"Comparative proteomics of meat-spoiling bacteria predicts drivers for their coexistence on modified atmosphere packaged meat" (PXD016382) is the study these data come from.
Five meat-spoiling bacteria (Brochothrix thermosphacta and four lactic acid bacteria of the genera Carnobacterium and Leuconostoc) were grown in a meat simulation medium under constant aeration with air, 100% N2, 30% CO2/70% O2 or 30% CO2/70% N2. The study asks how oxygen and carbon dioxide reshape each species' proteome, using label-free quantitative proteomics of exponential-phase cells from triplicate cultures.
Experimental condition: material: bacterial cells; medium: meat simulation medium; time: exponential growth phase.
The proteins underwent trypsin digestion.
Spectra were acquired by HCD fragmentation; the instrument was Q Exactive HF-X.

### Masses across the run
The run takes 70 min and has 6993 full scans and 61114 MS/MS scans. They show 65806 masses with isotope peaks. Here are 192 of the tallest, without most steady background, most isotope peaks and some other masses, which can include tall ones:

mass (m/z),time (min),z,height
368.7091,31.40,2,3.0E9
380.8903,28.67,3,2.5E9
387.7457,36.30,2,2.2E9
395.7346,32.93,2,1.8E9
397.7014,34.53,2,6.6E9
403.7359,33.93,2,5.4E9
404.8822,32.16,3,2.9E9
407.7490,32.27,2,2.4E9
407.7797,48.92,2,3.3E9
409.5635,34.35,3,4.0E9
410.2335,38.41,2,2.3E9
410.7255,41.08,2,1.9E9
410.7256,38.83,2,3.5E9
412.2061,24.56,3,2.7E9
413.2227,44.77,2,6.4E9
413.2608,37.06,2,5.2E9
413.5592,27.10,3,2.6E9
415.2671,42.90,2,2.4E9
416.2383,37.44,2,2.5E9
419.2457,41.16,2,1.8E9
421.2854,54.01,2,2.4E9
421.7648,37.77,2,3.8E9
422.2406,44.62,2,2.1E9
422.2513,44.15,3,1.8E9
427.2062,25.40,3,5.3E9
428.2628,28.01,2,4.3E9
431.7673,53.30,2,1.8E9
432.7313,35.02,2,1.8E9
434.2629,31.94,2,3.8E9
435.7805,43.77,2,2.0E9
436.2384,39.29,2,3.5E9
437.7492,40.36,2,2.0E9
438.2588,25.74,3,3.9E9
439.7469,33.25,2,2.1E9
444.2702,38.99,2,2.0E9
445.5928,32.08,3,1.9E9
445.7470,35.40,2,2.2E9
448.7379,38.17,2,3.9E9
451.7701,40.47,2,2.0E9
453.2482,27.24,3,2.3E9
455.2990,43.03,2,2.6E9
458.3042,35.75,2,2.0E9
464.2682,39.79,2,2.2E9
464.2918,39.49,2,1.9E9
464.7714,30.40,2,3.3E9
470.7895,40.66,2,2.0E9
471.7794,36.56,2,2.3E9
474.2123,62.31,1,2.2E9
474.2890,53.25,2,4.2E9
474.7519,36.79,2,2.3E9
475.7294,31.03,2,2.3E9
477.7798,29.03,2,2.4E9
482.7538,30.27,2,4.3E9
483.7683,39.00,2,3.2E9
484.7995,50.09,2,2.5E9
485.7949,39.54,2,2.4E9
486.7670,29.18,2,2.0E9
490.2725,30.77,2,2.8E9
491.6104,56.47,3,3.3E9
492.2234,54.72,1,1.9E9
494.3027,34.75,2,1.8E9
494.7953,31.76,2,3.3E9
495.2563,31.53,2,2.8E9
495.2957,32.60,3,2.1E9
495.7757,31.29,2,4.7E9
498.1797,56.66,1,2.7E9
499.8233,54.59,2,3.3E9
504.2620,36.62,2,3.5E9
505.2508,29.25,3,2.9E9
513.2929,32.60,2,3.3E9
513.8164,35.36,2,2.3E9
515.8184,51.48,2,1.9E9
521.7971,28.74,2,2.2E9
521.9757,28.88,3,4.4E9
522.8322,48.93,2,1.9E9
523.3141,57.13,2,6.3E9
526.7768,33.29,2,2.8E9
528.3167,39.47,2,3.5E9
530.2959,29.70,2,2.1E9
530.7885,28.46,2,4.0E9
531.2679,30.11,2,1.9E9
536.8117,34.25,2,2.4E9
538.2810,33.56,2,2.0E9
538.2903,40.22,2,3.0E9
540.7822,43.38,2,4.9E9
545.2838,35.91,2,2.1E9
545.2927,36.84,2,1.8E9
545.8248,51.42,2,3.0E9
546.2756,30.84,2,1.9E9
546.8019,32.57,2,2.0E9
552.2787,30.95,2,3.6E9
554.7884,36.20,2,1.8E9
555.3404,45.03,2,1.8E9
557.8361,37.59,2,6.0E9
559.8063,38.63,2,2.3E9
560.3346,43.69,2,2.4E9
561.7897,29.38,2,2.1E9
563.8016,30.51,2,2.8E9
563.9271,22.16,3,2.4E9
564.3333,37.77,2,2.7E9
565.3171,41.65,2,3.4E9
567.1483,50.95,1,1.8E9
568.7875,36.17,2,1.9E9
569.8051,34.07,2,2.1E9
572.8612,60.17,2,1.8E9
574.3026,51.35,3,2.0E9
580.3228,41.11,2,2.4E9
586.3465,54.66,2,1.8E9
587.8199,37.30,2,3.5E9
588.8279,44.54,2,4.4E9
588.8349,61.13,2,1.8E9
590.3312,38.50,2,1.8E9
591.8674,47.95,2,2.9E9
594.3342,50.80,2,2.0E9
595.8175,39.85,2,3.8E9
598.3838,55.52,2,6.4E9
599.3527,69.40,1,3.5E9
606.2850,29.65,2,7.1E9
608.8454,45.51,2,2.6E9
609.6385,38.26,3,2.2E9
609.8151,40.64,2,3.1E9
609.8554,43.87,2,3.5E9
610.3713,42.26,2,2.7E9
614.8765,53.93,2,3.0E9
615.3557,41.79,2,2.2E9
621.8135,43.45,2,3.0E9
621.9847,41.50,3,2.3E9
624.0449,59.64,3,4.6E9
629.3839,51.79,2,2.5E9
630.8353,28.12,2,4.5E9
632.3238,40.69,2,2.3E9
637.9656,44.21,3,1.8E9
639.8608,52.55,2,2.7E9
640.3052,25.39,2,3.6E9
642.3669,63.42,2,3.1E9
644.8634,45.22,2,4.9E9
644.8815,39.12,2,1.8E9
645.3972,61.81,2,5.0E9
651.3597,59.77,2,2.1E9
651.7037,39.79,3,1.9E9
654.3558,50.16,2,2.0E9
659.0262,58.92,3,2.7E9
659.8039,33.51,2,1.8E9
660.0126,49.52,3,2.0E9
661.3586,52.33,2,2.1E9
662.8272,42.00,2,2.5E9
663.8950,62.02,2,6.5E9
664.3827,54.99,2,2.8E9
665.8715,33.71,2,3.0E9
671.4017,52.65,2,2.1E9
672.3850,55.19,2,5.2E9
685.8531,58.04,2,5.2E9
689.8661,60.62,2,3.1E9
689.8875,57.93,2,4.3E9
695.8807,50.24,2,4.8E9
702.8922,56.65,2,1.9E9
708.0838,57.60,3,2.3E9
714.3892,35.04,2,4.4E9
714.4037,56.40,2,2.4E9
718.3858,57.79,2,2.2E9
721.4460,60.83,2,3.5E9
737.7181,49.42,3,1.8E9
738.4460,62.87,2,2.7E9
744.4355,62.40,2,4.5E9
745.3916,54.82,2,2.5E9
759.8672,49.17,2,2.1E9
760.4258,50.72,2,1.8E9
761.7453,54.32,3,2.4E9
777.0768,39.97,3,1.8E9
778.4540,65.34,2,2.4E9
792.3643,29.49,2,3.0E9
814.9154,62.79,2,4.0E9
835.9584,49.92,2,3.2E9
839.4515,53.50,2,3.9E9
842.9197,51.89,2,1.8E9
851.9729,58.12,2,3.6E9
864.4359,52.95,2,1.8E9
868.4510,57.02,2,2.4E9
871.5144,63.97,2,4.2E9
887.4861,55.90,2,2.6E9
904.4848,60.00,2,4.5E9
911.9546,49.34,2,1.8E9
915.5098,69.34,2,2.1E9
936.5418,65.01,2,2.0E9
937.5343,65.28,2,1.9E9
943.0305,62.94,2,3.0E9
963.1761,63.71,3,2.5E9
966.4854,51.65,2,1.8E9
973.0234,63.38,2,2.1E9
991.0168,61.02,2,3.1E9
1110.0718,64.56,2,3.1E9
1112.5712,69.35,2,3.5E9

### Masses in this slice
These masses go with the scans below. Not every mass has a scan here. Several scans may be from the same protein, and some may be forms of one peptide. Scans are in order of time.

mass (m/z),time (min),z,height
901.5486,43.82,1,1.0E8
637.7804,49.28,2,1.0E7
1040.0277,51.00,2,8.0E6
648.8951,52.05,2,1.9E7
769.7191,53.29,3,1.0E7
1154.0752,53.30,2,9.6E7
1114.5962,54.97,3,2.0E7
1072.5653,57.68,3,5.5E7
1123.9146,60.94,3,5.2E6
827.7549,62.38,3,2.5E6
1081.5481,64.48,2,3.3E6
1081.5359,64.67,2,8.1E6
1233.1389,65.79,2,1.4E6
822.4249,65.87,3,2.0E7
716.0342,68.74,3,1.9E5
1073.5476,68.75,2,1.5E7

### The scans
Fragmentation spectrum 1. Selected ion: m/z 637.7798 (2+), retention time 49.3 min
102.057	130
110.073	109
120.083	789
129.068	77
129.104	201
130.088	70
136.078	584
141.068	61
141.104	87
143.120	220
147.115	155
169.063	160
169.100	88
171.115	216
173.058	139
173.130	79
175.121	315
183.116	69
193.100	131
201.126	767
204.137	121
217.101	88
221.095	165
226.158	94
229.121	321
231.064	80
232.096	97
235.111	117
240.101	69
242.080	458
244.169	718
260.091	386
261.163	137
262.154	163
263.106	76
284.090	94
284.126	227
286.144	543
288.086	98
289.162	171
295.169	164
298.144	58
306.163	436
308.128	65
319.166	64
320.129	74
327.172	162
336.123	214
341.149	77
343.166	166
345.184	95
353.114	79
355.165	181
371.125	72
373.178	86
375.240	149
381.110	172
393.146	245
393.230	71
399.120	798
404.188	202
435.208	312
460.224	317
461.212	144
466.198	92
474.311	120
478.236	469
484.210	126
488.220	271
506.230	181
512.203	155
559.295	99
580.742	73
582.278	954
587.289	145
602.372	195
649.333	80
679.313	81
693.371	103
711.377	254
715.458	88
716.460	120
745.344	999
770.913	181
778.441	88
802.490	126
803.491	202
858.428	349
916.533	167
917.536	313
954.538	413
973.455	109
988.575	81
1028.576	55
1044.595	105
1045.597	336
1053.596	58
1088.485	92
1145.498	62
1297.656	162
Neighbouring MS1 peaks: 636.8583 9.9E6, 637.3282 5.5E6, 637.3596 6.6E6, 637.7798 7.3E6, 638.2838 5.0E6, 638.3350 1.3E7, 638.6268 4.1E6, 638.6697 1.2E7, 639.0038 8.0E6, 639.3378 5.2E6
Candidate peptides:
- EGN(deam)DLYFEMR, 99%
Interpreted peaks:
y5: 745.34
y4: 582.28
b4-H2O: 399.12
immonium F: 120.08
immonium Y: 136.08
y2: 306.16
y6: 858.43
y1: 175.12
y3: 435.21
b2-H2O: 169.06
b5-H2O: 512.20
a1: 102.06
y7: 973.46
internal GN(deam)D: 288.09
b3-H2O: 284.09
y8: 1088.49
y5(2+): 373.18
y9: 1145.50

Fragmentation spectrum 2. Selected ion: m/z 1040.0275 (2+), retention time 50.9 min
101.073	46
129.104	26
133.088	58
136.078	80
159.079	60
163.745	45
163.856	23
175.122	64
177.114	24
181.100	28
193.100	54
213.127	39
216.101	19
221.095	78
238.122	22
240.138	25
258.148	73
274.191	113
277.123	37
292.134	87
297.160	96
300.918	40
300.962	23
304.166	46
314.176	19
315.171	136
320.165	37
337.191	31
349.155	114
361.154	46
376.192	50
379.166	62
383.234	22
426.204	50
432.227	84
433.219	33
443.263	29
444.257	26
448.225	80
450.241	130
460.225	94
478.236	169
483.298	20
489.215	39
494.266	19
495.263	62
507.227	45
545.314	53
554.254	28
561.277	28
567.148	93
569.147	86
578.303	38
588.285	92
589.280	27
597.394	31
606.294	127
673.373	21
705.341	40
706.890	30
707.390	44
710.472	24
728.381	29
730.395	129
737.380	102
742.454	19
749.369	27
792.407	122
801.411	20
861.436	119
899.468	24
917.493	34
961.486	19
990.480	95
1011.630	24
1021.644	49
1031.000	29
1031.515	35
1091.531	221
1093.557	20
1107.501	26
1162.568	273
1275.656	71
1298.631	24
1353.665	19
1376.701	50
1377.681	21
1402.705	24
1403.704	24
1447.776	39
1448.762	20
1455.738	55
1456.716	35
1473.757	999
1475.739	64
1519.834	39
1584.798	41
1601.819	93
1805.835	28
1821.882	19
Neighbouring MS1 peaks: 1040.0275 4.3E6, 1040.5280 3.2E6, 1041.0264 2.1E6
Candidate peptides:
- SAVGYQPTLATEMGQLQER, 99%
Interpreted peaks:
y13: 1473.76
y10: 1162.57
y9: 1091.53
b5: 478.24
b4: 315.17
a5: 450.24
y6: 730.40
b6: 606.29
y14-H2O(2+): 792.41
y7: 861.44
internal GYQ: 349.16
y13(2+): 737.38
b4-H2O: 297.16
y8: 990.48
b5-H2O: 460.23
y14: 1601.82
b6-H2O: 588.29
internal YQ: 292.13
y3: 432.23
immonium Y: 136.08
internal VGYQ: 448.23
internal GY: 221.10
b3: 258.15
y11: 1275.66
y1: 175.12
b2: 159.08
y13-H2O: 1455.74
internal GY-CO: 193.10
y4: 545.31
y12: 1376.70
y2: 304.17
immonium Q: 101.07
y14-NH3: 1584.80
a6: 578.30
internal VGY: 320.17
precursor-NH3(2+): 1031.52
b9: 917.49
y13-H2O(2+): 728.38
b3-H2O: 240.14
b9-H2O: 899.47
internal PTLA: 383.23
y5: 673.37
y14(2+): 801.41

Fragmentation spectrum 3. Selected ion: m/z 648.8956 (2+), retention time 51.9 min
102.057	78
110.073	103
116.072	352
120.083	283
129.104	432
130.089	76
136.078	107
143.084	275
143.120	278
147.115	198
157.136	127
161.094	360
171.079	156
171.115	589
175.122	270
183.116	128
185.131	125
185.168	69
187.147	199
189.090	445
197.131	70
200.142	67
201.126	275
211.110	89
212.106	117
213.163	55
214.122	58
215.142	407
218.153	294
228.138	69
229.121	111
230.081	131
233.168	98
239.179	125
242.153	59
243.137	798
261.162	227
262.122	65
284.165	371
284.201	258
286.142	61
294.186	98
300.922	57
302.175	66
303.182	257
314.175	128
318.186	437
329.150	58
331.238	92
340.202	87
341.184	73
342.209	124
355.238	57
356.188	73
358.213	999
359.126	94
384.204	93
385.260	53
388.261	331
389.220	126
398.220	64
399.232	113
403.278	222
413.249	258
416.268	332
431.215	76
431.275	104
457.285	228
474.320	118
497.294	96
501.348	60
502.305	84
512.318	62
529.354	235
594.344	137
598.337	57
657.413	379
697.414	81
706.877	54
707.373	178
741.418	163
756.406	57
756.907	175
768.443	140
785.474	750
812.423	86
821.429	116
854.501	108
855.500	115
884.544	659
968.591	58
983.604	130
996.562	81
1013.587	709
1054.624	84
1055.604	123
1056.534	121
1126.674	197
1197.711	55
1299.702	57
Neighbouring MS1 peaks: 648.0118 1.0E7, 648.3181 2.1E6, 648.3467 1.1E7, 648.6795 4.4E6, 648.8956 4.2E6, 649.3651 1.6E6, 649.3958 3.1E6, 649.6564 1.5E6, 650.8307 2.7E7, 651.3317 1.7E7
Candidate peptides:
- VAIEVQQILQR, 99%
Interpreted peaks:
y6: 785.47
y8: 1013.59
y7: 884.54
b2: 171.12
y5: 657.41
y3: 416.27
a2: 143.12
y1: 175.12
b3: 284.20
b4: 413.25
y2: 303.18
y4: 529.35
y9: 1126.67
y6-NH3: 768.44
internal AIE: 314.18
internal IEV: 342.21
y8-NH3: 996.56
immonium E: 102.06
b5: 512.32
internal QIL: 355.24
y10: 1197.71
Further peaks fit a co-eluting peptide: STIEVNDESLLFHVPNK (3+), giving y1 147.12, b2 189.09, y2 261.16, b3 302.18, y3 358.21, y4 457.29, y5 594.34, y6 741.42, y7 854.50, y9 1054.62

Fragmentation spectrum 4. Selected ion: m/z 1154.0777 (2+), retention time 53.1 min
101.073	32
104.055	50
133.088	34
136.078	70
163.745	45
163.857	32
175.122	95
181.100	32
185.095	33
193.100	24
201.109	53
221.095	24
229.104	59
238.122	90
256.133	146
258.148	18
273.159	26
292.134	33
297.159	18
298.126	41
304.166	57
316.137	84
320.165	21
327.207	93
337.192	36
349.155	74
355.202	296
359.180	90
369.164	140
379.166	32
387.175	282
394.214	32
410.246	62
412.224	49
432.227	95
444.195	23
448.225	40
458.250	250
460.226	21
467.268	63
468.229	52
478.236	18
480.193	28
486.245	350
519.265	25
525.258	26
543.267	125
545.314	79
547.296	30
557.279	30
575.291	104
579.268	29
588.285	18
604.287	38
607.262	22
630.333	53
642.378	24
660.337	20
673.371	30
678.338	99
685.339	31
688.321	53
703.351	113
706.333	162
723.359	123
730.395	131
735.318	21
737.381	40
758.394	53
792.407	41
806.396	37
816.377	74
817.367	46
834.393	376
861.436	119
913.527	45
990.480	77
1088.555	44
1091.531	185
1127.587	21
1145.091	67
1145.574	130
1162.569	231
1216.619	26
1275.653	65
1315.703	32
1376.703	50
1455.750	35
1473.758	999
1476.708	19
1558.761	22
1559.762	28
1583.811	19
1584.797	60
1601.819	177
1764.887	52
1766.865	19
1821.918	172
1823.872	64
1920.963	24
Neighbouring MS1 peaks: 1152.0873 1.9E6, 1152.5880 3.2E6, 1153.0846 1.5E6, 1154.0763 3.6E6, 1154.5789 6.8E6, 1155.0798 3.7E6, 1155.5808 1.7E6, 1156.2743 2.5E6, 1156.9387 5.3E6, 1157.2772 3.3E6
Relative to scan 2, the neutral mass is about 228.10 Da heavier. Shared peaks include scan 2's y8, y9, y10, y11, y12, y13, y13(2+) and y14. Moved by the same mass: that scan's b2 to 387.18 (b4 here), b3 to 486.25 (b5 here), b4 to 543.27 (b6 here), b5 to 706.33 (b7 here), b6 to 834.39 (b8 here).
Candidate peptides:
- MPSAVGYQPTLATEMGQLQER, 99%
Interpreted peaks:
y13: 1473.76
b8: 834.39
b5: 486.25
internal PSAV: 355.20
b4: 387.18
a5: 458.25
y10: 1162.57
y9: 1091.53
y14: 1601.82
y16: 1821.92
b7: 706.33
internal PSA: 256.13
b4-H2O: 369.16
y6: 730.40
b11: 1145.57
b6: 543.27
y7: 861.44
internal PSAVGY: 575.29
a7: 678.34
y1: 175.12
y3: 432.23
internal PSA-H2O: 238.12
a4: 359.18
b3: 316.14
y4: 545.31
y8: 990.48
internal GYQ: 349.16
b8-H2O: 816.38
immonium Y: 136.08
y11: 1275.65
y14-NH3: 1584.80
b2: 229.10
y2: 304.17
a2: 201.11
b7-H2O: 688.32
y15: 1764.89
b5-H2O: 468.23
immonium M: 104.06
y12: 1376.70
internal PSAVG: 412.22
b8-NH3: 817.37
y20(2+): 1088.56
y14-H2O(2+): 792.41
b3-H2O: 298.13
y13(2+): 737.38
internal VGYQ: 448.23
a8: 806.40
y13-H2O: 1455.75
internal PS: 185.10
internal YQ: 292.13
immonium Q: 101.07
y5: 673.37
b12: 1216.62
b6-H2O: 525.26
internal GY: 221.10
y17: 1920.96
internal GY-CO: 193.10
internal VGY: 320.17
y14-H2O: 1583.81
internal SAV: 258.15

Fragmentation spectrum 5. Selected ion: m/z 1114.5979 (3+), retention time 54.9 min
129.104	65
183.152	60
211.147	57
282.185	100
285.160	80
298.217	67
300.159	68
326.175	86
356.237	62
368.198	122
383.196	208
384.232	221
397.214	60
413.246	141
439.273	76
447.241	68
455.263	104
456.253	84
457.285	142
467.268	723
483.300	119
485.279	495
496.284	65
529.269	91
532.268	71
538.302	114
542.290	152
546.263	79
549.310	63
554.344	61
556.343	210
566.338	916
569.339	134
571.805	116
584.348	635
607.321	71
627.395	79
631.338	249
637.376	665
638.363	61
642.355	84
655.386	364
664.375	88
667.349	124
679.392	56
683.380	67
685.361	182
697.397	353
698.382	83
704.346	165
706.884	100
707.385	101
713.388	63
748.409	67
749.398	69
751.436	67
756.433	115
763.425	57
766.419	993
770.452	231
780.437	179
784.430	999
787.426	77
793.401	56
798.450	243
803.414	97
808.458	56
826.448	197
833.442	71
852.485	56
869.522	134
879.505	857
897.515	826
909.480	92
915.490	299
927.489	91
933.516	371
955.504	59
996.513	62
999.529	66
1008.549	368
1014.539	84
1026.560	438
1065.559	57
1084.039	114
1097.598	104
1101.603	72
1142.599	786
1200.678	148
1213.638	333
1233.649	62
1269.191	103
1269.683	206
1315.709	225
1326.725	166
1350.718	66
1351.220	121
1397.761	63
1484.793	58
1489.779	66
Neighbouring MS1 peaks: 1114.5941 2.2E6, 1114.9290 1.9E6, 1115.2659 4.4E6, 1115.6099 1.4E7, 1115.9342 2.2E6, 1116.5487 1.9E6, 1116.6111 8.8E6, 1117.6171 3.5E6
Candidate peptides:
- KLTEQGIYPAVDPLASSSSALAPEIVGAEHYK, 90%
Interpreted peaks:
y10: 1142.60
b8: 933.52
y11: 1213.64
b7: 770.45
b12: 1315.71
y12: 1326.73
y6: 704.35
b11: 1200.68
y10(2+): 571.81
b13(2+) iso1: 707.39
b13(2+): 706.88
y7: 803.41
b10: 1101.60
y11(2+): 607.32
y3: 447.24
b20-H2O(2+): 999.53
y1-H2O: 129.10
y13: 1397.76
y14: 1484.79
b14(2+): 763.43

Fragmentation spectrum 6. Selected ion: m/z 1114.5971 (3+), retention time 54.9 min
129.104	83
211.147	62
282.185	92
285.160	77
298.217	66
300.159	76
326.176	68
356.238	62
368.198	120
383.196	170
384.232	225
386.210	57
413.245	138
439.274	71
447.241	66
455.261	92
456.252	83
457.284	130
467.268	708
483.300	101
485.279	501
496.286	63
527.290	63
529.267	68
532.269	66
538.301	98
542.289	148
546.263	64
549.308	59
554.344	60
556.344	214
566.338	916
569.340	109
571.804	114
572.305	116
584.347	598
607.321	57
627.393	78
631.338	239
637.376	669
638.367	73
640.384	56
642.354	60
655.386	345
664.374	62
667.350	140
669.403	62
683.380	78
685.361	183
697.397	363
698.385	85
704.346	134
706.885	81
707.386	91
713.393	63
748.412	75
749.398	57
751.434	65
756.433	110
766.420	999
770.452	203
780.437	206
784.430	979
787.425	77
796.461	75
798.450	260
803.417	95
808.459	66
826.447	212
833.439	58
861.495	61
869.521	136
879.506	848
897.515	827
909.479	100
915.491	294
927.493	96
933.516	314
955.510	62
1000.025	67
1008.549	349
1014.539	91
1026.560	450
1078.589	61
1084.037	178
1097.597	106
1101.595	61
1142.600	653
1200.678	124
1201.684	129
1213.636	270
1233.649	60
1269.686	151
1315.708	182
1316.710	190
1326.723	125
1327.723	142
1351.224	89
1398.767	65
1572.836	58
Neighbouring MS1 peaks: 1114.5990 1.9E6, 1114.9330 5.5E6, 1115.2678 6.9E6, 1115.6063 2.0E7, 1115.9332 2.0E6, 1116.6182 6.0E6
Same precursor as scan 5 and at about the same time. The peaks in common include that scan's y3, y6, y7, y10, y10(2+), y11, y11(2+) and y12.
Candidate peptides:
- KLTEQGIYPAVDPLASSSSALAPEIVGAEHYK, 90%
Interpreted peaks:
y10: 1142.60
b8: 933.52
y11: 1213.64
b7: 770.45
b12 iso1: 1316.71
b12: 1315.71
y12 iso1: 1327.72
y6: 704.35
b11 iso1: 1201.68
y12: 1326.72
b11: 1200.68
y10(2+) iso1: 572.31
y10(2+): 571.80
y7: 803.42
b13(2+) iso1: 707.39
y1-H2O: 129.10
b13(2+): 706.89
b20-NH3(2+): 1000.03
y3: 447.24
y11(2+): 607.32

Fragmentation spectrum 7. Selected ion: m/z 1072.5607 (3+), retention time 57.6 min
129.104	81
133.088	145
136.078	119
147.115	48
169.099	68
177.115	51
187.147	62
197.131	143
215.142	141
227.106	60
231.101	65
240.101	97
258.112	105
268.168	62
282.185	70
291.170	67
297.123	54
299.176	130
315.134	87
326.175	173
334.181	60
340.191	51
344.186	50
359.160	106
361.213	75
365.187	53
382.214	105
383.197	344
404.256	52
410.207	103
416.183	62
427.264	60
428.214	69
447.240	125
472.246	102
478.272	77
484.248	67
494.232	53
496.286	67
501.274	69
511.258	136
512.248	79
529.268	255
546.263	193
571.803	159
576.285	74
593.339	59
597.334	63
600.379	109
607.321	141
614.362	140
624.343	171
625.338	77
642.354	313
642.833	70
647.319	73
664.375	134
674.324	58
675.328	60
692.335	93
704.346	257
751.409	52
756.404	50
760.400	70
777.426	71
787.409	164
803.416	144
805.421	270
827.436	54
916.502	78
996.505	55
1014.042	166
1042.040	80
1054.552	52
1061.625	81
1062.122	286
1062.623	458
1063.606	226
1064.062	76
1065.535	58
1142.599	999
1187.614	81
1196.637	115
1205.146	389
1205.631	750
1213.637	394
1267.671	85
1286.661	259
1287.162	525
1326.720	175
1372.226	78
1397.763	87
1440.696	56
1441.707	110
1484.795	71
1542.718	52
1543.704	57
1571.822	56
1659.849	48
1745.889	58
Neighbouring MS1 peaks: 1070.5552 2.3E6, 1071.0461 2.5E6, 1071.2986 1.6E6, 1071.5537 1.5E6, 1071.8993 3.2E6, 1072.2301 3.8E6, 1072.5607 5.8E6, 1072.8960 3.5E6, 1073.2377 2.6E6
Candidate peptides:
- LTEQGIYPAVDPLASSSSALAPEIVGAEHYK at M+2, 99%
Interpreted peaks:
y10: 1142.60
y25(2+) iso1: 1287.16
y11: 1213.64
y24(2+): 1205.15
internal PAVD: 383.20
b6: 642.35
b7: 805.42
y25(2+): 1286.66
y6: 704.35
b5: 529.27
y12: 1326.72
b3-H2O: 326.18
b6-H2O: 624.34
y20(2+): 1014.04
b7-H2O: 787.41
y10(2+): 571.80
y7: 803.42
b2-H2O: 197.13
b2: 215.14
y11(2+): 607.32
a6: 614.36
b5-H2O: 511.26
internal QGI: 299.18
y3: 447.24
immonium Y: 136.08
internal TEQ: 359.16
internal EQ: 258.11
b4: 472.25
internal EQ-H2O: 240.10
y13: 1397.76
internal EQG: 315.13
y1-H2O: 129.10
b11: 1187.61
y8: 916.50
y4: 576.29
y5: 647.32
a7: 777.43
y14: 1484.80
internal PLA: 282.19
a5: 501.27
internal PA: 169.10
internal PEIVG: 496.29
internal TE: 231.10
a2: 187.15
internal PAV: 268.17
internal TEQG: 416.18
internal PE: 227.11
internal GIY: 334.18
internal PAVDPL: 593.34
y17: 1745.89
y15: 1571.82
internal EQG-H2O: 297.12
internal PEI: 340.19
b3: 344.19
y1: 147.12

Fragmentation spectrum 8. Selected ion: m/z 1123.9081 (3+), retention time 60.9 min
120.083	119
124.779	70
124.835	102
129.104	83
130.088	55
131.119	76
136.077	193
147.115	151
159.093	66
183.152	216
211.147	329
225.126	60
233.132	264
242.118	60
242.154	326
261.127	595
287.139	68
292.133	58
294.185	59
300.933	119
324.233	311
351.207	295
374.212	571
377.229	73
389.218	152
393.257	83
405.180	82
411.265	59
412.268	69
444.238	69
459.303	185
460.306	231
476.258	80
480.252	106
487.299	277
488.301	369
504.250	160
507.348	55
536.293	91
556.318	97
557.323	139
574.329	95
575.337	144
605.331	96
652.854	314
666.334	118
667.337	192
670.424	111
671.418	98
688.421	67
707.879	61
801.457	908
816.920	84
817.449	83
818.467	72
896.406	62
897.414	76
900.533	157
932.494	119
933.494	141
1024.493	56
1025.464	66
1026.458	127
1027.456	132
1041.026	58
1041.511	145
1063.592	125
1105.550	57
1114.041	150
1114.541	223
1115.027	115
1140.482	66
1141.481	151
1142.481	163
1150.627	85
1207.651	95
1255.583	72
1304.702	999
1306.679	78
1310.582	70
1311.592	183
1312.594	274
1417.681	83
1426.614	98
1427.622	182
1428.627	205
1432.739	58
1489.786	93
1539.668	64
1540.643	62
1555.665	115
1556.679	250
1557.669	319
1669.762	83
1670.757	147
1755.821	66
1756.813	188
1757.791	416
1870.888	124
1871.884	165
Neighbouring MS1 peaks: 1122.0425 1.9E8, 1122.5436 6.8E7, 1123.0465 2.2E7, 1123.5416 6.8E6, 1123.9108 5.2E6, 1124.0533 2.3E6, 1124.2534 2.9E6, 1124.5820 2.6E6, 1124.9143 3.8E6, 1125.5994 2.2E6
Candidate peptides:
- IQFFLSQNFHVAEAFTGQPGSYVPVSETIR, 90%
Interpreted peaks:
y12: 1304.70
y7: 801.46
b2: 242.15
y12(2+): 652.85
immonium Y: 136.08
internal PGSYV: 504.25
y8: 900.53
b3: 389.22
y9: 1063.59
immonium F: 120.08
y5: 605.33
y11: 1207.65
y14: 1489.79
b4: 536.29
y10: 1150.63
b14(2+): 816.92
internal PGSY: 405.18
internal FLSQ: 476.26
internal TGQ: 287.14
b12-H2O(2+): 707.88
internal PGS: 242.12
b2-NH3: 225.13
b12: 1432.74

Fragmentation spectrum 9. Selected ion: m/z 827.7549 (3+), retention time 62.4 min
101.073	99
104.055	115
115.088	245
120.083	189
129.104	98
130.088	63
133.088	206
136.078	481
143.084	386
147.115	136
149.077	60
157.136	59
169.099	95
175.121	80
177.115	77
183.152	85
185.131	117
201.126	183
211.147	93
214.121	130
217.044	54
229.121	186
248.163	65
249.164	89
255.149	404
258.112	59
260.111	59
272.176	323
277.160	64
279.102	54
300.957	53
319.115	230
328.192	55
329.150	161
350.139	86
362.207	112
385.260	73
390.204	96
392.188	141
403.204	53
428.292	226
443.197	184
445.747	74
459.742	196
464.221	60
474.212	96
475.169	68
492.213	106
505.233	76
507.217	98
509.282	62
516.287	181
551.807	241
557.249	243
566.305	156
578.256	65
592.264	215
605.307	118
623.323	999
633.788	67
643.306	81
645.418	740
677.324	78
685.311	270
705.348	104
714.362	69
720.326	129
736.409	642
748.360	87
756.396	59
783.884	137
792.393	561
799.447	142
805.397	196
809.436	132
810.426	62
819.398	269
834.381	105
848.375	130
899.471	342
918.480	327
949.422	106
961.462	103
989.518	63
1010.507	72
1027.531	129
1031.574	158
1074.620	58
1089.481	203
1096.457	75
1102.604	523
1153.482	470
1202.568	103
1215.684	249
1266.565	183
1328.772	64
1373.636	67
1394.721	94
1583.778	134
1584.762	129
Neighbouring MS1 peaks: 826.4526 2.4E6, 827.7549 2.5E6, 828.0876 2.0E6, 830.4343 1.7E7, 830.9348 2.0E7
Candidate peptides:
- YRELQDIIAILGM(ox)DELSDNEK, 99%
Interpreted peaks:
b9: 1102.60
immonium Y: 136.08
y10: 1153.48
b7: 918.48
b10: 1215.68
b9(2+): 551.81
y5: 592.26
y10-CH4SO: 1089.48
b6: 805.40
b7(2+): 459.74
y11: 1266.57
b8(2+): 516.29
b8: 1031.57
y1: 147.12
immonium M: 104.06
y8: 949.42
y6: 705.35
y11-CH4SO: 1202.57
immonium Q: 101.07
y1-H2O: 129.10
y3: 390.20
y4: 505.23
y9: 1096.46
y11(2+): 633.79
b11: 1328.77
y1-NH3: 130.09
b6(2+): 403.20

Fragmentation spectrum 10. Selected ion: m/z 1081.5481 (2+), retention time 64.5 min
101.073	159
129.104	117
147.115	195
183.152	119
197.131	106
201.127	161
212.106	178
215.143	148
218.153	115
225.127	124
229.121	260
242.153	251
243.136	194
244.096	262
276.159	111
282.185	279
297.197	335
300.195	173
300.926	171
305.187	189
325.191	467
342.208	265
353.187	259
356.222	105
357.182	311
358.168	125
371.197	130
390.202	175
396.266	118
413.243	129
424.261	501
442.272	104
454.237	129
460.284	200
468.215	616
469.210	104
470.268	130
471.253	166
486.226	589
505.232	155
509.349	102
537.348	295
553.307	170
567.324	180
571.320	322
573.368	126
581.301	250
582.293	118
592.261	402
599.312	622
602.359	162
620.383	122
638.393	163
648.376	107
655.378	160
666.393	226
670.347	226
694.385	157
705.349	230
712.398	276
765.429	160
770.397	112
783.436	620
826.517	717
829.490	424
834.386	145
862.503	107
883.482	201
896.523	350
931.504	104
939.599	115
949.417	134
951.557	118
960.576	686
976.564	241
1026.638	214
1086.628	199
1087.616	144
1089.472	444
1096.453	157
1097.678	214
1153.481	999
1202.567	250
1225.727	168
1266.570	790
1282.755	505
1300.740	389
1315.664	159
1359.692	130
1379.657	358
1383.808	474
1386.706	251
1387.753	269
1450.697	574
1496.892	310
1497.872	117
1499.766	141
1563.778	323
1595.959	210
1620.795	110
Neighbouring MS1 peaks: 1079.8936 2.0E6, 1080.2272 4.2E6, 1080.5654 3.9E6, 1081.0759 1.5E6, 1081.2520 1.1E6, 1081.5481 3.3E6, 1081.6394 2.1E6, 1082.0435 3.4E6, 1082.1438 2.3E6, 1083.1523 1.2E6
Compared with scan 9, this peptide measures about 319.16 Da lighter. The peaks in common include scan 9's y3, y4, y5, y6, y8, y9, y10 and y11. Shifted by that mass: scan 9's b6 to 486.23 (b4 here), b7 to 599.31 (b5 here), b8 to 712.40 (b6 here), b9 to 783.44 (b7 here), b10 to 896.52 (b8 here).
Candidate peptides:
- ELQDIIAILGM(ox)DELSDNEK, 99%
Interpreted peaks:
y10: 1153.48
y11: 1266.57
b5: 599.31
b7: 783.44
b4-H2O: 468.22
b4: 486.23
y13: 1450.70
y5: 592.26
y12: 1379.66
b8: 896.52
y14: 1563.78
a5: 571.32
internal LQD: 357.18
b6: 712.40
internal DII: 342.21
b3-H2O: 353.19
y11-CH4SO: 1202.57
b5-H2O: 581.30
y6: 705.35
y1: 147.12
b2: 243.14
y3: 390.20
b7-H2O: 765.43
immonium Q: 101.07
y9: 1096.45
b6-H2O: 694.39
y4: 505.23
a2: 215.14
y7: 834.39
y8: 949.42
internal LQDI: 470.27
b3: 371.20
internal DIIA: 413.24
internal DEL: 358.17
b2-H2O: 225.13
b5-NH3: 582.29
y1-H2O: 129.10
y2: 276.16
Further peaks fit a co-eluting peptide: ELPGGIVLTGGAASLPGVIELAK (2+), giving y2 218.15, b5 454.24, y4 460.28, b6 567.32, y5 573.37, b7 666.39, y8 826.52, y9 939.60, y10 1026.64, y13 1225.73, y14 1282.76, y15 1383.81, y16 1496.89, y17 1595.96

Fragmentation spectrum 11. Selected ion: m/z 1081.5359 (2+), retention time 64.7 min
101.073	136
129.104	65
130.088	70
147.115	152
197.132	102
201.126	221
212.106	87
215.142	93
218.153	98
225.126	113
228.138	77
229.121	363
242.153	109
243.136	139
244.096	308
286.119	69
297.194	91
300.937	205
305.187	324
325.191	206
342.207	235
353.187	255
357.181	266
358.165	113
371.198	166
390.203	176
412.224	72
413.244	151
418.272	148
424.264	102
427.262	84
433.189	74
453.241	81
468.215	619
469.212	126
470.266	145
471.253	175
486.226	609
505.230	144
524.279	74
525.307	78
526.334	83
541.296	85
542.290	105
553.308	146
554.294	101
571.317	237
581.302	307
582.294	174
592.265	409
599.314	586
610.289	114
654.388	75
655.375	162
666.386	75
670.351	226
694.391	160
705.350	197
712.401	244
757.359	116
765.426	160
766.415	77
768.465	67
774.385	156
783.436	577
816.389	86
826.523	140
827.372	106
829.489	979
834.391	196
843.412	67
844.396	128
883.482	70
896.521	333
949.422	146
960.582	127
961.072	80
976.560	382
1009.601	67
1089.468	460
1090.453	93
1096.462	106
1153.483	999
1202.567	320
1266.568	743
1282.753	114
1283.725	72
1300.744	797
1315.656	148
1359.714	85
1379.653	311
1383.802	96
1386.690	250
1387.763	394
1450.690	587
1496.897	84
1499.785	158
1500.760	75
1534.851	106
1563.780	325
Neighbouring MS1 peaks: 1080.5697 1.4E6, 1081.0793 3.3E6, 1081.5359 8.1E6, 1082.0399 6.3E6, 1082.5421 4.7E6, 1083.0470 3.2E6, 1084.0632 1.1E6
The same precursor as scan 10 and at about the same time. Recurring here: that scan's y7, y8, y9, y10, y11, y12, y13 and y14.
Candidate peptides:
- ELQDIIAILGM(ox)DELSDNEK, 90%
Interpreted peaks:
y10: 1153.48
y11: 1266.57
b4-H2O: 468.22
b4: 486.23
y13: 1450.69
b5: 599.31
b7: 783.44
y5: 592.27
internal DI: 229.12
b8: 896.52
y14: 1563.78
y11-CH4SO: 1202.57
y12: 1379.65
internal QD: 244.10
b5-H2O: 581.30
internal LQD: 357.18
b3-H2O: 353.19
y13-CH4SO: 1386.69
b6: 712.40
a5: 571.32
internal DII: 342.21
internal LS: 201.13
y6: 705.35
y7: 834.39
y3: 390.20
b3: 371.20
b6-H2O: 694.39
b7-H2O: 765.43
y14-CH4SO: 1499.79
y1: 147.12
internal DIIA: 413.24
y12-CH4SO: 1315.66
y8: 949.42
internal LQDI: 470.27
y4: 505.23
b2: 243.14
immonium Q: 101.07
internal DEL: 358.17
b2-H2O: 225.13
internal LQ: 242.15
y9: 1096.46
a2: 215.14
y7-H2O: 816.39
b7-NH3: 766.42
y1-NH3: 130.09
b9: 1009.60
y1-H2O: 129.10
Further peaks fit a co-eluting peptide: ELPGGIVLTGGAASLPGVIELAK (2+), giving y2 218.15, b7 666.39, y14 1282.75, y15 1383.80, y16 1496.90

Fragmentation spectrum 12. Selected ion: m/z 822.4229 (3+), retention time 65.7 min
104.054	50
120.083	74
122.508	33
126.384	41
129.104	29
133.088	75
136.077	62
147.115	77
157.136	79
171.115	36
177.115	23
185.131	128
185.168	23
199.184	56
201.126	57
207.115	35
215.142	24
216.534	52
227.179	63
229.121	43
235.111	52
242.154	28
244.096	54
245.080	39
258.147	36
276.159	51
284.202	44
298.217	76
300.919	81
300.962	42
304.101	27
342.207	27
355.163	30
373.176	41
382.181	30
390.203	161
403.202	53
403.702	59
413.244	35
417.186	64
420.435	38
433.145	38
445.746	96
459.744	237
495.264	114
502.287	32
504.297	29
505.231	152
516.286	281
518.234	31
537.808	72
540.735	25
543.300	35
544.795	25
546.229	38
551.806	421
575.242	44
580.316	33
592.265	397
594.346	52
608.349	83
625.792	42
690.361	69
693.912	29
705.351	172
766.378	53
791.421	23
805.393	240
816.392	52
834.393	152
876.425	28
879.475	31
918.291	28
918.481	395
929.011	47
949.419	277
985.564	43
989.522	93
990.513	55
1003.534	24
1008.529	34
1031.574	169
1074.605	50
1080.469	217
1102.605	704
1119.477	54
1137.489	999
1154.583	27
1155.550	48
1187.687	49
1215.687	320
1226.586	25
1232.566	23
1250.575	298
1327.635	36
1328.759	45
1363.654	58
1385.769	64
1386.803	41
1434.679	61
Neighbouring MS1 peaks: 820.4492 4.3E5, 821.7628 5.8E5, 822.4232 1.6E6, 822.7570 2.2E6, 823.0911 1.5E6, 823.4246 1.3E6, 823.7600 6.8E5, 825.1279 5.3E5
Compared with scan 9, this peptide measures about 16.00 Da lighter. Recurring here: that scan's b10, b11, y1, y3, y4, y5, y6 and y8. Moved by the same mass, divided by the ion's charge: that scan's y9 to 1080.47, y10 to 1137.49, y11 to 1250.58, y11(2+) to 625.79.
Candidate peptides:
- YRELQDIIAILGMDELSDNEK, 99%
Interpreted peaks:
y10: 1137.49
b9: 1102.61
b9(2+): 551.81
y5: 592.27
b7: 918.48
b10: 1215.69
y11: 1250.58
b8(2+): 516.29
y8: 949.42
b6: 805.39
b7(2+): 459.74
y9: 1080.47
y6: 705.35
b8: 1031.57
y3: 390.20
y4: 505.23
y7: 834.39
internal IA: 185.13
b10(2+): 608.35
internal IA-CO: 157.14
y1: 147.12
internal IIA: 298.22
b5: 690.36
internal LGMD: 417.19
internal II: 227.18
immonium Y: 136.08
y12: 1363.65
internal LS: 201.13
internal II-CO: 199.18
internal QD: 244.10
y10-H2O: 1119.48
b6(2+): 403.20
y7-H2O: 816.39
y2: 276.16
immonium M: 104.05
a9: 1074.61
a10: 1187.69
b11: 1328.76
y5-NH3: 575.24
internal ILG: 284.20
internal DI: 229.12
y11(2+): 625.79
y3-NH3: 373.18
internal DE: 245.08
internal GMDE: 433.15
internal LG: 171.12
y2-H2O: 258.15
internal DIIA: 413.24
y1-H2O: 129.10
internal LQ: 242.15
internal DII: 342.21
internal GMD: 304.10
y9(2+): 540.74
y11-H2O: 1232.57

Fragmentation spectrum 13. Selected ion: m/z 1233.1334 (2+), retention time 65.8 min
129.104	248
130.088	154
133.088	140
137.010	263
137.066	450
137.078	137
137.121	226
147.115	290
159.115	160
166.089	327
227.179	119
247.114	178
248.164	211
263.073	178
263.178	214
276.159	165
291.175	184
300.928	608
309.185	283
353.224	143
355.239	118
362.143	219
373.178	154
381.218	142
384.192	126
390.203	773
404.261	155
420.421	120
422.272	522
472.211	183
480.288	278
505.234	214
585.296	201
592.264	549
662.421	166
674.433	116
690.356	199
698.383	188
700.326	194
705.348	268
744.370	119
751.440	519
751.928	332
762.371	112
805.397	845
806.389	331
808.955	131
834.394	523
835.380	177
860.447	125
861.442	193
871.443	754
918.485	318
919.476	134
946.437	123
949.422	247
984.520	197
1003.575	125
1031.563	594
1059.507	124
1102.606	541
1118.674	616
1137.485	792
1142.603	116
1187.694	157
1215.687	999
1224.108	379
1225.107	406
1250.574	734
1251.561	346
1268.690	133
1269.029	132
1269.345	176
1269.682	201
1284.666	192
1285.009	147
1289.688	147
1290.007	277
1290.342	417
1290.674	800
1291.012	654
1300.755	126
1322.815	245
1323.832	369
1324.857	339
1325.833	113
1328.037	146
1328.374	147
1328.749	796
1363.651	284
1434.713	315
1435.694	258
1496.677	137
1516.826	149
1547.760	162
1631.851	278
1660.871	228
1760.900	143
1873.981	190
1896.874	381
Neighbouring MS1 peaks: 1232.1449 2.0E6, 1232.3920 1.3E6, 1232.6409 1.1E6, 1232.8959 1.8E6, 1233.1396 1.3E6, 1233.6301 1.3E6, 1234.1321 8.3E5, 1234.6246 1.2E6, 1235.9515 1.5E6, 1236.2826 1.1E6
Same neutral mass as scan 12, in a different charge state and at about the same time. Shared peaks include that scan's y4, y5, y6, y7, y8, y10, y11 and y12.
Candidate peptides:
- YRELQDIIAILGMDELSDNEK, 99%
Interpreted peaks:
b10: 1215.69
b6: 805.40
b11: 1328.75
y10: 1137.49
y3: 390.20
y11: 1250.57
b8: 1031.56
y5: 592.26
b9: 1102.61
y7: 834.39
precursor-H2O(2+): 1224.11
b7: 918.49
y13: 1434.71
y1: 147.12
y12: 1363.65
b14: 1631.85
y6: 705.35
y1-H2O: 129.10
y8: 949.42
y15: 1660.87
y4: 505.23
b5: 690.36
b16: 1873.98
y2: 276.16
y14: 1547.76
a10: 1187.69
y3-NH3: 373.18
y1-NH3: 130.09
b13: 1516.83
b15: 1760.90
a8: 1003.58
internal AILG: 355.24
y20-H2O(2+): 1142.60

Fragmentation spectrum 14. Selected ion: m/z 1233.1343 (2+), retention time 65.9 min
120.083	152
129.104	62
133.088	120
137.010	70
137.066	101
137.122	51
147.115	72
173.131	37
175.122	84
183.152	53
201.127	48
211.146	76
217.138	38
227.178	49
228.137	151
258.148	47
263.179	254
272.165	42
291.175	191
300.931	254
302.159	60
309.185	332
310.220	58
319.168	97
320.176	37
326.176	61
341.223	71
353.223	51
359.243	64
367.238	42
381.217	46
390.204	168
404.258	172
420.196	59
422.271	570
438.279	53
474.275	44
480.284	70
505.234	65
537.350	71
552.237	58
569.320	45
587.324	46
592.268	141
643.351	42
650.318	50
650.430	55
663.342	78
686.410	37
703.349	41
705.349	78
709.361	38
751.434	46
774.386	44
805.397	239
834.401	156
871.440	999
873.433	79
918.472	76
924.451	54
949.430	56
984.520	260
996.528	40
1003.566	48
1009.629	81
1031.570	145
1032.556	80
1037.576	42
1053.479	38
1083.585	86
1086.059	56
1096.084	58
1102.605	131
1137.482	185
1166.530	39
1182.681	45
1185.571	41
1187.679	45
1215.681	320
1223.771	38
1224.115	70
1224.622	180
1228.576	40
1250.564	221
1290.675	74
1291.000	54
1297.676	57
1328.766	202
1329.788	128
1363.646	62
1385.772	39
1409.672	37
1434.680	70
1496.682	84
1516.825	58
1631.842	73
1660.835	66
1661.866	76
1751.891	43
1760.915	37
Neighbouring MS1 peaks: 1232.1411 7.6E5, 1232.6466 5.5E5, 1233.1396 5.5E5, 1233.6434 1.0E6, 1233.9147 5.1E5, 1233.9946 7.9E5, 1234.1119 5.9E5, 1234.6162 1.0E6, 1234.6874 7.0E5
The same precursor as scan 13 and at about the same time. Recurring here: scan 13's y5, y6, y7, y8, y10, y11, y12 and y15.
Candidate peptides:
- YRELQDIIAILGMDELSDNEK, 99%
Interpreted peaks:
b10: 1215.68
b6: 805.40
y11: 1250.56
b11: 1328.77
y10: 1137.48
precursor-NH3(2+): 1224.62
y3: 390.20
y7: 834.40
b8: 1031.57
y5: 592.27
b9: 1102.61
y6: 705.35
b7: 918.47
b14: 1631.84
y1: 147.12
y13: 1434.68
precursor-H2O(2+): 1224.12
y15: 1660.84
y4: 505.23
y1-H2O: 129.10
y12: 1363.65
b2-H2O: 302.16
b13: 1516.83
y8: 949.43
a8: 1003.57
y2-H2O: 258.15
y14(2+): 774.39
b12: 1385.77
b15: 1760.92
b2: 320.18

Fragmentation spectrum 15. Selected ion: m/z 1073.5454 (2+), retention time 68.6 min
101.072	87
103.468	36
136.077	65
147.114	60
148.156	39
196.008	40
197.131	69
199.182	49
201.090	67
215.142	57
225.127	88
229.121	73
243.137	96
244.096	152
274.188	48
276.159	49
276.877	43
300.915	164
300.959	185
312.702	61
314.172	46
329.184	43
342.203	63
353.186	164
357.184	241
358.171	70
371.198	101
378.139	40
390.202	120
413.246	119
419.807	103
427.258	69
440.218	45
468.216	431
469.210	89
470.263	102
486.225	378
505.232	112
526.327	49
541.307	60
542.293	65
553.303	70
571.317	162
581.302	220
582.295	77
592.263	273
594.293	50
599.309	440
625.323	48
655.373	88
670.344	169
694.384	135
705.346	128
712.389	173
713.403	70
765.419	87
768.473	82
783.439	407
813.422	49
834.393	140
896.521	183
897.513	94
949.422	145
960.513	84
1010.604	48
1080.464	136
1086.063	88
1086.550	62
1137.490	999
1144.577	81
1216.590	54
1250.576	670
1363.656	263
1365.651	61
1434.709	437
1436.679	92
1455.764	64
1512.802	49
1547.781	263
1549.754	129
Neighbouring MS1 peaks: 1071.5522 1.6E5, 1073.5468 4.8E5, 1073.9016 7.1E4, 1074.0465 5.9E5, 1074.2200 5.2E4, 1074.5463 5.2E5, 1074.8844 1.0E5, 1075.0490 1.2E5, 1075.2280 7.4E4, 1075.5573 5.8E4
Compared with scan 11, this peptide measures about 15.98 Da lighter. Recurring here: that scan's b8, y1, y3, y4, y5, y6, y7 and y8. Moved by the same mass: that scan's y9 to 1080.46, y10 to 1137.49, y11 to 1250.58, y12 to 1363.66, y13 to 1434.71.
Candidate peptides:
- ELQDIIAILGMDELSDNEK, 99%
Interpreted peaks:
y10: 1137.49
y11: 1250.58
b5: 599.31
y13: 1434.71
b4-H2O: 468.22
b7: 783.44
b4: 486.23
y5: 592.26
y14: 1547.78
y12: 1363.66
internal LQD: 357.18
b5-H2O: 581.30
b8: 896.52
b6: 712.39
b3-H2O: 353.19
a5: 571.32
internal QD: 244.10
y8: 949.42
y7: 834.39
y9: 1080.46
b6-H2O: 694.38
y6: 705.35
y3: 390.20
internal DIIA: 413.25
y4: 505.23
internal LQDI: 470.26
b3: 371.20
b2: 243.14
b2-H2O: 225.13
b7-H2O: 765.42
immonium Q: 101.07
internal DI: 229.12
y1: 147.11
a2: 215.14
y2: 276.16

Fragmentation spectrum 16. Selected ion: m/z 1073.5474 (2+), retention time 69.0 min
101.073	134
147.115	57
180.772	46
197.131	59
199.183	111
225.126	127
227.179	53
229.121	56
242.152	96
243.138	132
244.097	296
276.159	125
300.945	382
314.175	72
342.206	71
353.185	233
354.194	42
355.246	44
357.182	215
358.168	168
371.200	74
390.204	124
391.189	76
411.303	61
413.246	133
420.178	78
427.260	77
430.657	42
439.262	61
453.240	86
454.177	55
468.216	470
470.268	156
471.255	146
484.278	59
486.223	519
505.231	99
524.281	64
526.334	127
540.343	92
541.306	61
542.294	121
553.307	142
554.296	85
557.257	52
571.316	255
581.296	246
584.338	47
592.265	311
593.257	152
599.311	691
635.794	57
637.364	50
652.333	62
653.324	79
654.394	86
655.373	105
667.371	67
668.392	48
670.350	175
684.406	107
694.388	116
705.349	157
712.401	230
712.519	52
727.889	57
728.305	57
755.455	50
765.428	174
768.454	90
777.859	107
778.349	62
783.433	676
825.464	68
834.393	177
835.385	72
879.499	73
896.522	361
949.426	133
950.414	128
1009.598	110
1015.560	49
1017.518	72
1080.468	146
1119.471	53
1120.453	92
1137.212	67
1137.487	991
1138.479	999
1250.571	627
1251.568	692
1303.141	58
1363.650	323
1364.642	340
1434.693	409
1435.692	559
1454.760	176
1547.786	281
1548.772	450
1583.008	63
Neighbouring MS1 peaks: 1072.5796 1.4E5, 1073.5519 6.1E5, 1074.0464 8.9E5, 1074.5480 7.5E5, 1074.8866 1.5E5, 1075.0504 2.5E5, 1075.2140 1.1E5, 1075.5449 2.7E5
Same precursor as scan 15 and at about the same time. Recurring here: scan 15's y7, y8, y9, y10, y11, y12, y13 and y14.
Candidate peptides:
- ELQDIIAILGMDELSDNEK, 99%
Interpreted peaks:
y10: 1137.49
y11 iso1: 1251.57
b5: 599.31
b7: 783.43
y11: 1250.57
y13 iso1: 1435.69
b4: 486.22
b4-H2O: 468.22
y13: 1434.69
b8: 896.52
y12 iso1: 1364.64
y12: 1363.65
y5: 592.27
internal QD: 244.10
y14: 1547.79
a5: 571.32
b5-H2O: 581.30
b3-H2O: 353.19
b6: 712.40
internal LQD: 357.18
y7: 834.39
b7-H2O: 765.43
internal DEL: 358.17
y6: 705.35
internal LQDI: 470.27
y9: 1080.47
immonium Q: 101.07
internal DIIA: 413.25
y8: 949.43
b2: 243.14
b2-H2O: 225.13
y2: 276.16
y3: 390.20
b6-H2O: 694.39
internal II-CO: 199.18
b9: 1009.60
a6: 684.41
y4: 505.23
internal LQ: 242.15
y10-NH3: 1120.45
b3: 371.20
b8-NH3: 879.50
internal DII: 342.21
internal IIAI: 411.30
y1: 147.12
internal DI: 229.12
internal II: 227.18
y10-H2O: 1119.47

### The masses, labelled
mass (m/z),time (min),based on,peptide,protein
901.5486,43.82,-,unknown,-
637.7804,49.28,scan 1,EGN(deam)DLYFEMR,atpD
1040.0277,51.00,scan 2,SAVGYQPTLATEMGQLQER,atpD
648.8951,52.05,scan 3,VAIEVQQILQR,atpD
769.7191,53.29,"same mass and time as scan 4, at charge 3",MPSAVGYQPTLATEMGQLQER,atpD
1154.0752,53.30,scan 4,MPSAVGYQPTLATEMGQLQER,atpD
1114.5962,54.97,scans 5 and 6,KLTEQGIYPAVDPLASSSSALAPEIVGAEHYK,atpD
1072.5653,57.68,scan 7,LTEQGIYPAVDPLASSSSALAPEIVGAEHYK at M+2,atpD
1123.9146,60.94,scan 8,IQFFLSQNFHVAEAFTGQPGSYVPVSETIR,atpD
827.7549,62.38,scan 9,YRELQDIIAILGM(ox)DELSDNEK,atpD
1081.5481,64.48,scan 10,ELQDIIAILGM(ox)DELSDNEK,atpD
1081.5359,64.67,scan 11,ELQDIIAILGM(ox)DELSDNEK,atpD
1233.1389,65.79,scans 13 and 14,YRELQDIIAILGMDELSDNEK,atpD
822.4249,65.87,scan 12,YRELQDIIAILGMDELSDNEK,atpD
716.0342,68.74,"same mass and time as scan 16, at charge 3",ELQDIIAILGMDELSDNEK,atpD
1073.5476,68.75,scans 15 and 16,ELQDIIAILGMDELSDNEK,atpD

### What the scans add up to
- Scans 1, 2, 3, 4, 5, 6, 7, 8, 9, 10, 11, 12, 13, 14, 15 and 16: 9 peptides of ATP synthase subunit beta (atpD, A0A2R7ZYJ6). These scans cover residues 198-207, 275-295, 338-401 and 410-439 of its 475 residues.